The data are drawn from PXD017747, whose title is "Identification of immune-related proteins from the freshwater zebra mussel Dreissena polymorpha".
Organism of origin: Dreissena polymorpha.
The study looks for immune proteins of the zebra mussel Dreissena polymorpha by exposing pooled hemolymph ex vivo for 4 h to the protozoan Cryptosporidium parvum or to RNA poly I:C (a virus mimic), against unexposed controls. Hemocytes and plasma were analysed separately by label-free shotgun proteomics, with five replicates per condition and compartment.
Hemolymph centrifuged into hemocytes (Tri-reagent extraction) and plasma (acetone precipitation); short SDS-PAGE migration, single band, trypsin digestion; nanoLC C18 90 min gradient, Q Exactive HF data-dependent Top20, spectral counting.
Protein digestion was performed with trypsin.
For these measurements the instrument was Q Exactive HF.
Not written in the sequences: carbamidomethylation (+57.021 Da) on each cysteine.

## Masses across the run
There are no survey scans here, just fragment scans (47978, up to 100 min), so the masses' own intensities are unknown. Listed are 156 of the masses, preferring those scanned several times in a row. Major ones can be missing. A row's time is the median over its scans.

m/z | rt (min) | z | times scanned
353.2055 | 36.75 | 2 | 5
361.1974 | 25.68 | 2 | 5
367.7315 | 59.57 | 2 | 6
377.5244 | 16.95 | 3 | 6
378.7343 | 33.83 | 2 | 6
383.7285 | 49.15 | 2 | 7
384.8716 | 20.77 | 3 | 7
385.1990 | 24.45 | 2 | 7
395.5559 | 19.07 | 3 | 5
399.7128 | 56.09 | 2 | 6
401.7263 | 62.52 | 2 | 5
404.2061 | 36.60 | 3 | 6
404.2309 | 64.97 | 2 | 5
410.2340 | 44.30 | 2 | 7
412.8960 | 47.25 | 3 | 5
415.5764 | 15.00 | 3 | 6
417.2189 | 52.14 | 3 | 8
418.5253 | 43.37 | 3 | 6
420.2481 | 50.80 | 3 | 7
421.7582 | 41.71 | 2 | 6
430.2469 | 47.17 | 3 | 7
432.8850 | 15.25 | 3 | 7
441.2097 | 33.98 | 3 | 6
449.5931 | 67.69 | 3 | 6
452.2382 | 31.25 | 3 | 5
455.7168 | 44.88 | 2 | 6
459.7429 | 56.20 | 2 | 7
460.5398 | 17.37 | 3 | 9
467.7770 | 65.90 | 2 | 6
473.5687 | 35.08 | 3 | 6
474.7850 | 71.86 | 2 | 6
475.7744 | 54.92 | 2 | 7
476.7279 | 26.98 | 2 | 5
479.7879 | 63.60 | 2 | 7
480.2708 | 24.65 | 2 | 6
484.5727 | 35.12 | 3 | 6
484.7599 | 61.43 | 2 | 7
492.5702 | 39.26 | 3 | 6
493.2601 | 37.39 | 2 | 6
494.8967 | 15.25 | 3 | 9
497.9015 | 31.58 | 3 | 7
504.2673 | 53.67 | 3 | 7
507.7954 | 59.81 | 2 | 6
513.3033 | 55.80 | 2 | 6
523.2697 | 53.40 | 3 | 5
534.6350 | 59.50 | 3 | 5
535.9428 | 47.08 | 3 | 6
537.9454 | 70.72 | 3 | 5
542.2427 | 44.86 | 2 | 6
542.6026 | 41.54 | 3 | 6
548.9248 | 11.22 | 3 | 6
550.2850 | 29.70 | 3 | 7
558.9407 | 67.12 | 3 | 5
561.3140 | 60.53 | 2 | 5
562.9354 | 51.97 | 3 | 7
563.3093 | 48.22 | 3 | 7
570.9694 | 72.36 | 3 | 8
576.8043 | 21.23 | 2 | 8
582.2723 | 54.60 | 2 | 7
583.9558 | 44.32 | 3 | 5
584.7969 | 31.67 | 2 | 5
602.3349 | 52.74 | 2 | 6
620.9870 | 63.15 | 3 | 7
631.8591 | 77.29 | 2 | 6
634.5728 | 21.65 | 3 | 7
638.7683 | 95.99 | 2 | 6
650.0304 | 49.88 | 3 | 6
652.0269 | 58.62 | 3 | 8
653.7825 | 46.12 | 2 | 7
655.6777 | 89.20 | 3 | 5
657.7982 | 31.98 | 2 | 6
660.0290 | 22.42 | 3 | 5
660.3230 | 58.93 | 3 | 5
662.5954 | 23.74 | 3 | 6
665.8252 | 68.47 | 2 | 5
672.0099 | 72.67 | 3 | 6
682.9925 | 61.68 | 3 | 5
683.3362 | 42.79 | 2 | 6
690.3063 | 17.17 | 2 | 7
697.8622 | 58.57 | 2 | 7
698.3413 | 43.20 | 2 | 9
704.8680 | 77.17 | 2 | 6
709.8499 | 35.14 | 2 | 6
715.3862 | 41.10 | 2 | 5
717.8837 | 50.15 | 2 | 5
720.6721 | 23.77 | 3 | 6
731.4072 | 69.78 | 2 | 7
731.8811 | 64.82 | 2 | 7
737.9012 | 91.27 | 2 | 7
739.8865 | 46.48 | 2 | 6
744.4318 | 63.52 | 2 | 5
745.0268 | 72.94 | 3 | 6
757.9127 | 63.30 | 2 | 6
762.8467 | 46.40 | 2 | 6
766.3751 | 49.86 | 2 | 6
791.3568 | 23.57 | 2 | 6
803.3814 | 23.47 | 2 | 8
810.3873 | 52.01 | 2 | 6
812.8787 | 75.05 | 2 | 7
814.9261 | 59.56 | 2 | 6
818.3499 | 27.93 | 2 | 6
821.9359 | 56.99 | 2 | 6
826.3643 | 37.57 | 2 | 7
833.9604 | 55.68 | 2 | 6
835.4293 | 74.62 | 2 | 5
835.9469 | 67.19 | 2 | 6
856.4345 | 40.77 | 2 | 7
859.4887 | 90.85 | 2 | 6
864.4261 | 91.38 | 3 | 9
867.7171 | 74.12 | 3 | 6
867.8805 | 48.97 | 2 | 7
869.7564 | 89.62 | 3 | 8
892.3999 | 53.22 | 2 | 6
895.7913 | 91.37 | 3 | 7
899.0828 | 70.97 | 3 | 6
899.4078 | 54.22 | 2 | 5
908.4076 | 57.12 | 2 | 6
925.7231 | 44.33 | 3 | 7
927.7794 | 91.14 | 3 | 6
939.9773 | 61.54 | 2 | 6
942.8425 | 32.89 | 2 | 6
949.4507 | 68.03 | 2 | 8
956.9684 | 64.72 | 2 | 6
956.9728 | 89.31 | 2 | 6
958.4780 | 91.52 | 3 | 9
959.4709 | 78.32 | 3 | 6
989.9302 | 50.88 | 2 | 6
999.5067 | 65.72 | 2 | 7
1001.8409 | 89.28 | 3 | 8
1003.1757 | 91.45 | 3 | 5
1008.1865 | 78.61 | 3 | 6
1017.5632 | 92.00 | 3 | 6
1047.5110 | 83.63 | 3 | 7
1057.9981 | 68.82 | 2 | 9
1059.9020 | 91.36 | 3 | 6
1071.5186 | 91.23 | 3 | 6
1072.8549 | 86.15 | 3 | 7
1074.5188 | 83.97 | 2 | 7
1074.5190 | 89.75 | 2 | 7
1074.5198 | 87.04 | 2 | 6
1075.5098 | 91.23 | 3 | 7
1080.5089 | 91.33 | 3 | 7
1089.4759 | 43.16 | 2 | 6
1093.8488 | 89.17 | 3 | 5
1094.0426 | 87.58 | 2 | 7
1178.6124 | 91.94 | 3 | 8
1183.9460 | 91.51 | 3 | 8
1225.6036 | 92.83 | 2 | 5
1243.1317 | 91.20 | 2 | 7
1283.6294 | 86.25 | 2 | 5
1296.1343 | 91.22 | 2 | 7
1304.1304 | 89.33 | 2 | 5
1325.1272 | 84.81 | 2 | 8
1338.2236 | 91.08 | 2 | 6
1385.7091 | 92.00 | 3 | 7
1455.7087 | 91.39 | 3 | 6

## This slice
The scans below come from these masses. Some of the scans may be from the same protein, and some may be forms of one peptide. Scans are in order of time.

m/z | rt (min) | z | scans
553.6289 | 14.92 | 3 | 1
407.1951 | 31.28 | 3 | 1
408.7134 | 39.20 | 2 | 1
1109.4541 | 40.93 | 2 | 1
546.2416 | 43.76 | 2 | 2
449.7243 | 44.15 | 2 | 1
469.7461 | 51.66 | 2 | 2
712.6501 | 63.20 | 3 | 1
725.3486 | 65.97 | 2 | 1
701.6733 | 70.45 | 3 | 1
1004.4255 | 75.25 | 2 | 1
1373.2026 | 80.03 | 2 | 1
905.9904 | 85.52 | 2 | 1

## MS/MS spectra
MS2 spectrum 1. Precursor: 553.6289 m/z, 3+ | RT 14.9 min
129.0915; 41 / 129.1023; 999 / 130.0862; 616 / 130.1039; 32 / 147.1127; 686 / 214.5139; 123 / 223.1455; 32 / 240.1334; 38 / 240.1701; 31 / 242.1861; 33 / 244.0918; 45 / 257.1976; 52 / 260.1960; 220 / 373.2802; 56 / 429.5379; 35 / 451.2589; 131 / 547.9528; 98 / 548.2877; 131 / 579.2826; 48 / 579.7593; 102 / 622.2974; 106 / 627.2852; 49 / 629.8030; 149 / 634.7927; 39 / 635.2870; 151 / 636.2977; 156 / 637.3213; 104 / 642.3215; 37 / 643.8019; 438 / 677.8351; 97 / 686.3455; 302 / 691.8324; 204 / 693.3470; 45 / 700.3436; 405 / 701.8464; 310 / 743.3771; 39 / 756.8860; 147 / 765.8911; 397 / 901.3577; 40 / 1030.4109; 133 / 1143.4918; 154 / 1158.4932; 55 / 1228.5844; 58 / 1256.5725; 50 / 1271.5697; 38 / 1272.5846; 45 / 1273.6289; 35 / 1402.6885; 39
ID: KKTITDDFHDTPLK
Conf.: very low
Protein: Cationic amino acid transporter C-terminal domain-containing protein (DPMN_119744, A0A9D4JRJ1), if the peptide is right
Peaks accounted for:
- b2^2, 129.1023
- y1, 147.1127
- y1-NH3, 130.0862
- b12^2, 700.3436
- y13^2, 765.8911
- y12^2, 701.8464
- y2, 260.1960
- b12-NH3^2, 691.8324
- b13^2, 756.8860
- prec-NH3^3 isotope, 548.2877
- prec-NH3^3, 547.9528
- b2, 257.1976
- y6-NH3, 693.3470
- y12, 1402.6885
- y11-H2O^2, 642.3215
- y2-H2O, 242.1861
- b2-NH3, 240.1701

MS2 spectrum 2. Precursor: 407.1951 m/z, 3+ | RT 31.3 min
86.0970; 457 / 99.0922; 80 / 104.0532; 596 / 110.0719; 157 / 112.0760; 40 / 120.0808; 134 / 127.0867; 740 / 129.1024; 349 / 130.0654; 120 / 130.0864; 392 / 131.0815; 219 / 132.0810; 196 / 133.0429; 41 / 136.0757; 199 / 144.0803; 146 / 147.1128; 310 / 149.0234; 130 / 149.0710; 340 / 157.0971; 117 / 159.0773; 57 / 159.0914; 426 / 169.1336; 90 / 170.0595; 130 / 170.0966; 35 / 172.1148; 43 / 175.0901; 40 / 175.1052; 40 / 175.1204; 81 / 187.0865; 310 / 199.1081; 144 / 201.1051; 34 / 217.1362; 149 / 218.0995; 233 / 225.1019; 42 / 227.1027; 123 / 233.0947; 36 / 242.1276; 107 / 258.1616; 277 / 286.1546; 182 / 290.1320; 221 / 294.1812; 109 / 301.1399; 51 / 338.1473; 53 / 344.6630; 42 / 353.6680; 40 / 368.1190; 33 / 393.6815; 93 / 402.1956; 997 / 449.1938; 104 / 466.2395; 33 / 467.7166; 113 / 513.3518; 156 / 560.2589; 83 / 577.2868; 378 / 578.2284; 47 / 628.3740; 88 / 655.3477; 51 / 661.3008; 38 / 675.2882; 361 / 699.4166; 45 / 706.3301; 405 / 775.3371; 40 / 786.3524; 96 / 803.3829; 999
ID: VWMPENCRK
Conf.: very high
Protein: Metalloendopeptidase (DPMN_132826, A0A9D4FVU7)
Peaks accounted for:
- y6, 803.3829
- y6^2, 402.1956
- imm M, 104.0532
- imm W, 159.0914
- y5, 706.3301
- y1-NH3, 130.0864
- y4, 577.2868
- y1-H2O, 129.1024
- y1, 147.1128
- a2, 258.1616
- b2, 286.1546
- internal PE-CO, 199.1081
- internal PE, 227.1027
- y7^2, 467.7166
- y6-NH3, 786.3524
- y6-NH3^2, 393.6815
- y4-NH3, 560.2589
- y5-H2O^2, 344.6630
- imm C(cam), 133.0429
- y5^2, 353.6680

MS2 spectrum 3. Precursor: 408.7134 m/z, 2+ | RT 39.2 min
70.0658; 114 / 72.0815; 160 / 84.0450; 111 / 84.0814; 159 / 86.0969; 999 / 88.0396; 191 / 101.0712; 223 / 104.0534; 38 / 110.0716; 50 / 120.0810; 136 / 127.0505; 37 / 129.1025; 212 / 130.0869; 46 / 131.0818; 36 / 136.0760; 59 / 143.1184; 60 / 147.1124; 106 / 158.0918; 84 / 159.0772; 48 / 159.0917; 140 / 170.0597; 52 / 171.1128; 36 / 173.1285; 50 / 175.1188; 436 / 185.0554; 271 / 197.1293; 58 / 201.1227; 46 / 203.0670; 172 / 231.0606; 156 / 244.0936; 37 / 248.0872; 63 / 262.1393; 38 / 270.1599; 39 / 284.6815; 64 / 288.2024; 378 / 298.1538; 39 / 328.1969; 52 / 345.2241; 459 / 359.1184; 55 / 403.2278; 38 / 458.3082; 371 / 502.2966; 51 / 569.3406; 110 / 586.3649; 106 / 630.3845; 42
ID: DDQLGLR
Conf.: very high
Protein: Uncharacterized protein (DPMN_037637, A0A9D4RQ01)
Peaks accounted for:
- imm L/I, 86.0969
- y3, 345.2241
- y1, 175.1188
- y2, 288.2024
- y4, 458.3082
- imm Q, 101.0712
- a1, 88.0396
- a2, 203.0670
- b2, 231.0606
- imm Q-NH3, 84.0450
- y5-NH3, 569.3406
- y5, 586.3649
- y1-NH3, 158.0918
- internal LG-CO, 143.1184
- b3, 359.1184
- y3-NH3, 328.1969
- internal DQ, 244.0936
- internal LG, 171.1128

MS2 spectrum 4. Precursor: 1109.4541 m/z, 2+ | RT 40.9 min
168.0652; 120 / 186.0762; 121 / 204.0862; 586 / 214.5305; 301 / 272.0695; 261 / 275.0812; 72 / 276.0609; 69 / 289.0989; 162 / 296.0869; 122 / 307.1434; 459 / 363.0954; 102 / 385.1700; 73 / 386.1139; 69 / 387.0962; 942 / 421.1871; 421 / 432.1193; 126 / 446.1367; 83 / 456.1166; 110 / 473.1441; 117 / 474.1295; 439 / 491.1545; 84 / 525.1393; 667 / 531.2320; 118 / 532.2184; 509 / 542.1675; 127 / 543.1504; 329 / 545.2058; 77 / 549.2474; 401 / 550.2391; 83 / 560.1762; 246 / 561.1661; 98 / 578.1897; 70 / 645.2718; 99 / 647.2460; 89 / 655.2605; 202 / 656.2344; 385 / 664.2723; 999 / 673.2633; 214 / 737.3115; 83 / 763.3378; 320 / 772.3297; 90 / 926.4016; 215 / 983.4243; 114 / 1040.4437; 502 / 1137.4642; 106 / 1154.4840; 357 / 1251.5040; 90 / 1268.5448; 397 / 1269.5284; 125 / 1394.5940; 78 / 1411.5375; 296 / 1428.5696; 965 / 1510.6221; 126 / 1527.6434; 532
ID: QCDSSIVCNNGGYVDQNCK
Conf.: very high
Protein: Metalloendopeptidase (DPMN_132826, A0A9D4FVU7)
Peaks accounted for:
- y5, 664.2723
- y12, 1428.5696
- b3-NH3, 387.0962
- y13, 1527.6434
- y4-NH3, 532.2184
- y9, 1040.4437
- y2, 307.1434
- b4-NH3, 474.1295
- y3, 421.1871
- y4, 549.2474
- y11, 1268.5448
- y10, 1154.4840
- y6, 763.3378
- y12-NH3, 1411.5375
- b2-NH3, 272.0695
- b5-H2O, 560.1762
- y7, 926.4016
- b6-H2O, 673.2633
- b2, 289.0989
- y13-NH3, 1510.6221
- y4-H2O, 531.2320
- b4-H2O, 473.1441
- y8, 983.4243
- y10-NH3, 1137.4642
- internal CDS, 363.0954
- b5-NH3, 561.1661
- b7-H2O, 772.3297
- y11-NH3, 1251.5040
- y5-NH3, 647.2460
- b4, 491.1545
- internal CN, 275.0812
- b5, 578.1897
- b3-H2O, 386.1139

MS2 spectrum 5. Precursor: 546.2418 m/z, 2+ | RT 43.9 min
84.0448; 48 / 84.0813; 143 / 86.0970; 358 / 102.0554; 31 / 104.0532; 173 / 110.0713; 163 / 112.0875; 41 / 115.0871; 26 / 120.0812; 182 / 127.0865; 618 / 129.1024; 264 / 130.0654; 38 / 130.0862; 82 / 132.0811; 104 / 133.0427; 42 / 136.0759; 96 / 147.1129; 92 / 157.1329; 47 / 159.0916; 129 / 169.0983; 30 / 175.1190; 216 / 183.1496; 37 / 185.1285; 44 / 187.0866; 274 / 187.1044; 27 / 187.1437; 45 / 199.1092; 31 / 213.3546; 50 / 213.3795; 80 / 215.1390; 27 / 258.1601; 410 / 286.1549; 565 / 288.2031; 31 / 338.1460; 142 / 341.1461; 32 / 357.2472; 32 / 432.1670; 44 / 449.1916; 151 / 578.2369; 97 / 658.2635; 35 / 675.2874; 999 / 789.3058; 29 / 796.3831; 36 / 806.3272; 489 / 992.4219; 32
Relative to scan 2, the neutral mass is about 128.09 Da lighter. Shared peaks include scan 2's b2. Moved by the same mass, divided by the ion's charge: that scan's y4 to 449.1916 (y3 here), y5 to 578.2369 (y4 here), y6 to 675.2874 (y5 here), y6^2 to 338.1460 (y5^2 here).
ID: VWMPENCR
Conf.: very high
Protein: Metalloendopeptidase (DPMN_132826, A0A9D4FVU7)
Peaks accounted for:
- y5, 675.2874
- b2, 286.1549
- y6, 806.3272
- a2, 258.1601
- y1, 175.1190
- imm M, 104.0532
- y3, 449.1916
- y5^2, 338.1460
- imm W, 159.0916
- y4, 578.2369
- imm E-H2O, 84.0448
- y3-NH3, 432.1670
- imm C(cam), 133.0427
- imm R-NH3, 112.0875
- y5-NH3, 658.2635
- internal PEN, 341.1461
- imm E, 102.0554
- y6-NH3, 789.3058

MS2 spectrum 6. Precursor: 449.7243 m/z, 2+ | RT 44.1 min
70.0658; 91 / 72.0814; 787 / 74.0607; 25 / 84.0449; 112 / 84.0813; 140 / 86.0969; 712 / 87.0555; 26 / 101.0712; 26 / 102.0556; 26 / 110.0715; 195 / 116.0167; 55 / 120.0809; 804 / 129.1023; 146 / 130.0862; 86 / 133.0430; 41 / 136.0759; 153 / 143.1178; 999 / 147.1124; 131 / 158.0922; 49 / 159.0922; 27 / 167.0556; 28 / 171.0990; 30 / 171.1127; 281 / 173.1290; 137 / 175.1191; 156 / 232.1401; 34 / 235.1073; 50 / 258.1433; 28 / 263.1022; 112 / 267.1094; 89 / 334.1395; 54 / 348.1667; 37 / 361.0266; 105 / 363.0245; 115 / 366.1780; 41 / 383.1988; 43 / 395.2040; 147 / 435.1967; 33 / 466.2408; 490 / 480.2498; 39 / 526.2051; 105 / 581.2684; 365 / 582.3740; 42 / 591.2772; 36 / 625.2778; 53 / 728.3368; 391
ID: AVFDAYGR
Conf.: very high
Protein: Annexin (DPMN_025094, A0A9D4LQG7)
Peaks accounted for:
- a2, 143.1178
- imm F, 120.0809
- imm V, 72.0814
- y4, 466.2408
- y6, 728.3368
- y5, 581.2684
- b2, 171.1127
- y1, 175.1191
- imm Y, 136.0759
- y3, 395.2040
- internal FD, 263.1022
- internal FDA, 334.1395
- internal AY, 235.1073
- y1-NH3, 158.0922
- y2, 232.1401

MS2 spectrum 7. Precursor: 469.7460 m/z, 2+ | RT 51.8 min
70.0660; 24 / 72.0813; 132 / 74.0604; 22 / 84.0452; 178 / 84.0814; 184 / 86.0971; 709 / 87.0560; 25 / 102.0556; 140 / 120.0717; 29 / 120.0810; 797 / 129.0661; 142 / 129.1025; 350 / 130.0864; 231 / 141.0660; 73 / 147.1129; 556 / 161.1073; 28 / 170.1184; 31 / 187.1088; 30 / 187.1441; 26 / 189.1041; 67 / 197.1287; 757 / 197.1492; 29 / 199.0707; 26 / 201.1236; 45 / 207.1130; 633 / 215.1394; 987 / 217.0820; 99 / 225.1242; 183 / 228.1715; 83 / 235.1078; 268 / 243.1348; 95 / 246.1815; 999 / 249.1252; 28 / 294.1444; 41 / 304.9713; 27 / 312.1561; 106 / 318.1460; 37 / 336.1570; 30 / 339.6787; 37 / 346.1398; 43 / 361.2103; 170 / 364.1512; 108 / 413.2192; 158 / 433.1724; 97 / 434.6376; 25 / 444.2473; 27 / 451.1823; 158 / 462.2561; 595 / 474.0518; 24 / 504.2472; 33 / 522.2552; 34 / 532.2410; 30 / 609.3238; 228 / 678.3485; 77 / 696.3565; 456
ID: ELSFTDVK
Conf.: very high
Protein: Metalloendopeptidase (DPMN_132826, A0A9D4FVU7)
Peaks accounted for:
- y2, 246.1815
- a2, 215.1394
- imm F, 120.0810
- imm L/I, 86.0971
- internal SF-CO, 207.1130
- y4, 462.2561
- y1, 147.1129
- y6, 696.3565
- y1-H2O, 129.1025
- internal SF, 235.1078
- y1-NH3, 130.0864
- y5, 609.3238
- imm K-NH3, 84.0814
- b2-H2O, 225.1242
- imm E-H2O, 84.0452
- y3, 361.2103
- internal SFTD, 451.1823
- a1, 102.0556
- imm V, 72.0813
- internal FTD, 364.1512
- b3-H2O, 312.1561
- internal TD, 217.0820
- b2, 243.1348
- y2-H2O, 228.1715
- y6-H2O, 678.3485
- internal LS, 201.1236
- internal FTD-H2O, 346.1398
- y6-H2O^2, 339.6787
- internal SFT-H2O, 318.1460
- internal SFT, 336.1570
- internal FT, 249.1252
- y4-H2O, 444.2473
- internal TD-H2O, 199.0707
- imm T, 74.0604

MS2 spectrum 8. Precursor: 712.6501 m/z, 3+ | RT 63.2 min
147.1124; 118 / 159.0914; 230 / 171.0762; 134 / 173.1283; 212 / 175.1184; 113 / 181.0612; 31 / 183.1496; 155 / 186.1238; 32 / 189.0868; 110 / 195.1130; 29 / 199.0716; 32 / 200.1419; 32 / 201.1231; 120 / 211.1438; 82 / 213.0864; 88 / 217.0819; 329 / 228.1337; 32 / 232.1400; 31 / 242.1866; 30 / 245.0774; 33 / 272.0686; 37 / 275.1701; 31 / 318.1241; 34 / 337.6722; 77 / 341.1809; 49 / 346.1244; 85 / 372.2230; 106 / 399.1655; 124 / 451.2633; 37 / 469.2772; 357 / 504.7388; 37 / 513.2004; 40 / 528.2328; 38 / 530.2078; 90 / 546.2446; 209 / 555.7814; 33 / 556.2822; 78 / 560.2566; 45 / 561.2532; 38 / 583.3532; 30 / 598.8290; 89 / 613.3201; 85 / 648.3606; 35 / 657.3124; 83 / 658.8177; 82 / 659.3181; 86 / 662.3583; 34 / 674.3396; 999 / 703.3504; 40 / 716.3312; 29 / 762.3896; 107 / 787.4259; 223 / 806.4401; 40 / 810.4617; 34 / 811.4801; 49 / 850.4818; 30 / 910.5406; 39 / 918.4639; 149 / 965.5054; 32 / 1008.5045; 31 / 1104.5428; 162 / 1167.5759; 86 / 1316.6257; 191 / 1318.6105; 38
ID: TDECSLNPDWMIPNCRK
Conf.: very high
Protein: Metalloendopeptidase (DPMN_132826, A0A9D4FVU7)
Peaks accounted for:
- y5, 674.3396
- b2, 217.0819
- imm W, 159.0914
- y6, 787.4259
- internal SL-CO, 173.1283
- y10, 1316.6257
- y8, 1104.5428
- internal IP-CO, 183.1496
- y7, 918.4639
- internal PDW, 399.1655
- internal SL, 201.1231
- y1, 147.1124
- a2, 189.0868
- internal PDWM, 530.2078
- internal PD, 213.0864
- y10^2 isotope, 659.3181
- b3, 346.1244
- y5-NH3, 657.3124
- internal IP, 211.1438
- y10^2, 658.8177
- y5^2, 337.6722
- y4-NH3, 560.2566
- internal PNCR, 528.2328
- internal WM, 318.1241
- internal DE, 245.0774
- b2-H2O, 199.0716
- internal LN, 228.1337

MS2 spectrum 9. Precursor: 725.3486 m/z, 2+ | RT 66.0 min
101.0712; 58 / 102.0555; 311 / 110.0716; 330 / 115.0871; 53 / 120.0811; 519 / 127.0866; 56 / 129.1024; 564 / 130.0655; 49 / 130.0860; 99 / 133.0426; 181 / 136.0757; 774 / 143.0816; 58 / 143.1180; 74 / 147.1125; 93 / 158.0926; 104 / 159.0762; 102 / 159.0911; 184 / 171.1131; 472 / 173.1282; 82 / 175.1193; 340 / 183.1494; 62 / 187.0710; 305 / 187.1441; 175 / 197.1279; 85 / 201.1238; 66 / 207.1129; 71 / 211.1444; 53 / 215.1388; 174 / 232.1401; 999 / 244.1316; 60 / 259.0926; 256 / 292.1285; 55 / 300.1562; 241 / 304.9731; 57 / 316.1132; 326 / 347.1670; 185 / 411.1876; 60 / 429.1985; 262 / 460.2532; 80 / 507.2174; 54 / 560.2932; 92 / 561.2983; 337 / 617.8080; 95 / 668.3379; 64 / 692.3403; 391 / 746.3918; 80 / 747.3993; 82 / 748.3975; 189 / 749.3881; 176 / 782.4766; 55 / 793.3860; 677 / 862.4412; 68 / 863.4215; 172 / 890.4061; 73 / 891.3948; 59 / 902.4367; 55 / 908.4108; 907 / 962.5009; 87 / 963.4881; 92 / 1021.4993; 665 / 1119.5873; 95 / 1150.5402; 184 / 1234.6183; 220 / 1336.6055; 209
ID: LGEELDTMTLDGR
Conf.: very high
Protein: Cytosolic fatty-acid binding proteins domain-containing protein (DPMN_011595, A0A9D4N6F4)
Peaks accounted for:
- y2, 232.1401
- y8, 908.4108
- y7, 793.3860
- y9, 1021.4993
- b2, 171.1131
- y6, 692.3403
- y1, 175.1193
- y5, 561.2983
- internal GEE, 316.1132
- imm E, 102.0555
- internal GE, 187.0710
- b4, 429.1985
- internal EE, 259.0926
- b3, 300.1562
- y12, 1336.6055
- y3, 347.1670
- y10, 1150.5402
- internal TL-CO, 187.1441
- internal TL, 215.1388
- y1-NH3, 158.0926
- internal GE-CO, 159.0762
- internal TL-H2O, 197.1279
- y4, 460.2532
- a2, 143.1180
- y8-H2O, 890.4061
- b4-H2O, 411.1876
- y8-NH3, 891.3948

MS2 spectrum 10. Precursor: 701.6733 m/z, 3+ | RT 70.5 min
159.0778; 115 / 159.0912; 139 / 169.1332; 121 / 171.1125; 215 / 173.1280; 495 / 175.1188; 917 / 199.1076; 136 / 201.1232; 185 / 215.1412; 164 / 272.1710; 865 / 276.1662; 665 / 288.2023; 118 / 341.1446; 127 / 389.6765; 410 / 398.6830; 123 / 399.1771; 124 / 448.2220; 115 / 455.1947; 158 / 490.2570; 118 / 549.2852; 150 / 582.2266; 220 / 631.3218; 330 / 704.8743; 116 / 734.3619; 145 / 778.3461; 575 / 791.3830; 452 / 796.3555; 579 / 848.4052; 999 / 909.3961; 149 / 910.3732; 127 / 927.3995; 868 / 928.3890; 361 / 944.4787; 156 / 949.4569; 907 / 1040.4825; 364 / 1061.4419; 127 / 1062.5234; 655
ID: HGDGNTLTMILTGGGQTCIR isolated at M+1
Conf.: very high
Protein: Cytosolic fatty-acid binding proteins domain-containing protein (DPMN_011595, A0A9D4N6F4)
Peaks accounted for:
- y8, 848.4052
- y1, 175.1188
- y9, 949.4569
- b9, 927.3995
- b8, 796.3555
- b8-H2O, 778.3461
- y7, 791.3830
- b8-H2O^2, 389.6765
- b10, 1040.4825
- b6, 582.2266
- internal TL, 215.1412
- b9-H2O^2, 455.1947
- y4, 549.2852
- b9-H2O, 909.3961
- y6, 734.3619
- b9-NH3, 910.3732
- b8^2, 398.6830
- y2, 288.2023
- internal TG, 159.0778

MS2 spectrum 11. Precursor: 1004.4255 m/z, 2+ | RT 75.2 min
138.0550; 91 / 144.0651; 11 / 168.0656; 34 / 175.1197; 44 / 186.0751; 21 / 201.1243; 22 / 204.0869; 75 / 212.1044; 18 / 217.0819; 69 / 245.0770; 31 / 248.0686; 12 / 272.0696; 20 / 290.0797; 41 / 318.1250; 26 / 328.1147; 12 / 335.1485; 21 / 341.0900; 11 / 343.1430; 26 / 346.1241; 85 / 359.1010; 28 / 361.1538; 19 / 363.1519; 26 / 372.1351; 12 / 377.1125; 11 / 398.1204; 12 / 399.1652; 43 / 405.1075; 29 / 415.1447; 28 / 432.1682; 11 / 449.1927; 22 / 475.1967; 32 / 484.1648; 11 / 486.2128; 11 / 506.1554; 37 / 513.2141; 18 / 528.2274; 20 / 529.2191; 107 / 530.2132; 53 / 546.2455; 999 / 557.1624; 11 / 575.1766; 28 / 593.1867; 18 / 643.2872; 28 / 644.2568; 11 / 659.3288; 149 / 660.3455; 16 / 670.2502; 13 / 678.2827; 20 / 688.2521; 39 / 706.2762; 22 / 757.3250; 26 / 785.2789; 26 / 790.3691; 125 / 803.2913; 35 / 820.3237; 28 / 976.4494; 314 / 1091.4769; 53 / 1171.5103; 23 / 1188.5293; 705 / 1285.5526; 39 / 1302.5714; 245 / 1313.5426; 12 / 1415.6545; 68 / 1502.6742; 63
Relative to scan 8, this peptide measures about 128.09 Da lighter. The peaks in common include that scan's b2 and b3. Shifted by that mass: that scan's y5 to 546.2455 (y4 here), y6 to 659.3288 (y5 here), y7 to 790.3691 (y6 here), y8 to 976.4494 (y7 here), y10 to 1188.5293 (y9 here).
ID: TDECSLNPDWMIPNCR
Conf.: very high
Protein: Metalloendopeptidase (DPMN_132826, A0A9D4FVU7)
Peaks accounted for:
- y4, 546.2455
- y9, 1188.5293
- y7, 976.4494
- y10, 1302.5714
- y5, 659.3288
- y6, 790.3691
- y4-NH3, 529.2191
- b3, 346.1241
- b2, 217.0819
- y11, 1415.6545
- y8, 1091.4769
- y1, 175.1197
- internal PDW, 399.1652
- internal EC, 290.0797
- y10-NH3, 1285.5526
- b4, 506.1554
- b7-NH3, 803.2913
- internal CSLN, 475.1967
- internal DE, 245.0770
- internal DEC, 405.1075
- internal ECS-H2O, 359.1010
- internal PDWMI, 643.2872
- b5-H2O, 575.1766
- internal CSL-H2O, 343.1430
- internal WM, 318.1250
- y9-NH3, 1171.5103
- internal SL, 201.1243
- y3, 449.1927
- b6, 706.2762
- y2, 335.1485
- internal EC-H2O, 272.0696
- internal CSL, 361.1538
- internal NP, 212.1044
- b5, 593.1867
- b3-H2O, 328.1147
- internal PNC, 372.1351
- internal CS, 248.0686
- y3-NH3, 432.1682
- internal ECS, 377.1125

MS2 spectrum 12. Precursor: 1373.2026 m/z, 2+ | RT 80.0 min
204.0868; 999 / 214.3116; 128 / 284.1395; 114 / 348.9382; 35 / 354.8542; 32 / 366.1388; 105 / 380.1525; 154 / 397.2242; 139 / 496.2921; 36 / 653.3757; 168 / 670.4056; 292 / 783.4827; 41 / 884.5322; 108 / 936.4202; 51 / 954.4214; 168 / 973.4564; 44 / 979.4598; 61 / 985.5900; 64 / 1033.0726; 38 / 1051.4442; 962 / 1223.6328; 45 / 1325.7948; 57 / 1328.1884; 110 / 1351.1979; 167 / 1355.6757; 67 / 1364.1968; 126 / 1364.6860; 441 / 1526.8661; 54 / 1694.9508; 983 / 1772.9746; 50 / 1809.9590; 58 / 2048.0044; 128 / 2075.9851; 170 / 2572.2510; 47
ID: WNGYCVRDPASNVQITTIPWIVR
Conf.: high
Protein: Uncharacterized protein (DPMN_037637, A0A9D4RQ01)
Peaks accounted for:
- y15, 1694.9508
- b8, 1051.4442
- prec-NH3^2, 1364.6860
- y5, 670.4056
- b18, 2075.9851
- y5-NH3, 653.3757
- internal IPW, 397.2242
- a18, 2048.0044
- prec-H2O^2, 1364.1968
- internal PW, 284.1395
- y7, 884.5322
- y8, 985.5900
- y16, 1809.9590
- y11, 1325.7948
- y13, 1526.8661
- b7, 936.4202
- b17-NH3^2, 973.4564
- y6, 783.4827
- y18^2, 1033.0726
- internal PWIV, 496.2921

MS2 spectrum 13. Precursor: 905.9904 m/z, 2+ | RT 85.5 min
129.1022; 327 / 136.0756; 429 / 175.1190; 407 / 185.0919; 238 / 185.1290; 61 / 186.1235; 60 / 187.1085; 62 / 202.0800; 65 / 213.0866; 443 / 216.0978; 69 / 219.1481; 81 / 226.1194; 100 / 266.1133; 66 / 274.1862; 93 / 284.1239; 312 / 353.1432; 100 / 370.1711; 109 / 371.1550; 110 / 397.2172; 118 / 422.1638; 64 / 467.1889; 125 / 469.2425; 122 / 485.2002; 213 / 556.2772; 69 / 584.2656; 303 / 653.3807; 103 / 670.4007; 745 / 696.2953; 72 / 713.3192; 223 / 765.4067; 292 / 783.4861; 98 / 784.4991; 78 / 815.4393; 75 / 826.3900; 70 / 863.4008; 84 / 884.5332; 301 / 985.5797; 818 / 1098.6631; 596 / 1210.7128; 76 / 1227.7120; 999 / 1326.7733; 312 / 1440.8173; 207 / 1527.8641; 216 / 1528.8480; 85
Compared with scan 12, this peptide measures about 934.42 Da lighter. Shared peaks include scan 12's y5, y6, y7 and y8.
ID: DPASNVQ[+0.9840]ITTIPWIVR
Conf.: very high
Protein: Uncharacterized protein (DPMN_037637, A0A9D4RQ01)
Peaks accounted for:
- y10, 1227.7120
- y8, 985.5797
- y5, 670.4007
- y9, 1098.6631
- b2, 213.0866
- y1, 175.1190
- y11, 1326.7733
- b3, 284.1239
- b6, 584.2656
- y7, 884.5332
- a2, 185.0919
- b5, 485.2002
- y12, 1440.8173
- b5-H2O, 467.1889
- internal PASNV, 469.2425
- b4, 371.1550
- internal PASN, 370.1711
- y5-NH3, 653.3807
- b4-H2O, 353.1432
- y6, 783.4861
- y2, 274.1862
- b8, 826.3900
- b3-H2O, 266.1133
- internal SN, 202.0800

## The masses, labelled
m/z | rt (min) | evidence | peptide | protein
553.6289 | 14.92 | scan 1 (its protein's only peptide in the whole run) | KKTITDDFHDTPLK (only a guess) | Cationic amino acid transporter C-terminal domain-containing protein (A0A9D4JRJ1), if the peptide is right (rests on one peptide)
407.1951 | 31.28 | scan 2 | VWMPENCRK | Metalloendopeptidase (A0A9D4FVU7)
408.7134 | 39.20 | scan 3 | DDQLGLR | Uncharacterized protein (A0A9D4RQ01)
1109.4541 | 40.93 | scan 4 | QCDSSIVCNNGGYVDQNCK | Metalloendopeptidase (A0A9D4FVU7)
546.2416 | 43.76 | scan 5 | VWMPENCR | Metalloendopeptidase (A0A9D4FVU7)
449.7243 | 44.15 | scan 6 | AVFDAYGR | Annexin (A0A9D4LQG7)
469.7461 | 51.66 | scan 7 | ELSFTDVK | Metalloendopeptidase (A0A9D4FVU7)
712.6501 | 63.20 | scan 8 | TDECSLNPDWMIPNCRK | Metalloendopeptidase (A0A9D4FVU7)
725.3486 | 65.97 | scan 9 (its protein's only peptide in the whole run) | LGEELDTMTLDGR | Cytosolic fatty-acid binding proteins domain-containing protein (A0A9D4N6F4) (rests on one peptide)
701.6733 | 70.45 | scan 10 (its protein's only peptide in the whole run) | HGDGNTLTMILTGGGQTCIR isolated at M+1 | Cytosolic fatty-acid binding proteins domain-containing protein (A0A9D4N6F4) (rests on one peptide)
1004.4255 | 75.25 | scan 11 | TDECSLNPDWMIPNCR | Metalloendopeptidase (A0A9D4FVU7)
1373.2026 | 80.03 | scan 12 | WNGYCVRDPASNVQITTIPWIVR | Uncharacterized protein (A0A9D4RQ01)
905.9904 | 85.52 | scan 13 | DPASNVQ[+0.9840]ITTIPWIVR | Uncharacterized protein (A0A9D4RQ01)

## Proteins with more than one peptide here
- Scans 2, 4, 5, 7, 8 and 11: 6 peptides of Metalloendopeptidase (DPMN_132826, A0A9D4FVU7). These scans cover residues 306-313, 324-342, 481-489 and 528-544 of its 758 residues.
- Scans 3, 12 and 13: 3 peptides of Uncharacterized protein (DPMN_037637, A0A9D4RQ01). These scans cover residues 36-42 and 67-89 of its 129 residues.
- Scans 9 and 10: 2 peptides of Cytosolic fatty-acid binding proteins domain-containing protein (DPMN_011595, A0A9D4N6F4). These scans cover residues 71-83 and 112-131 of its 136 residues.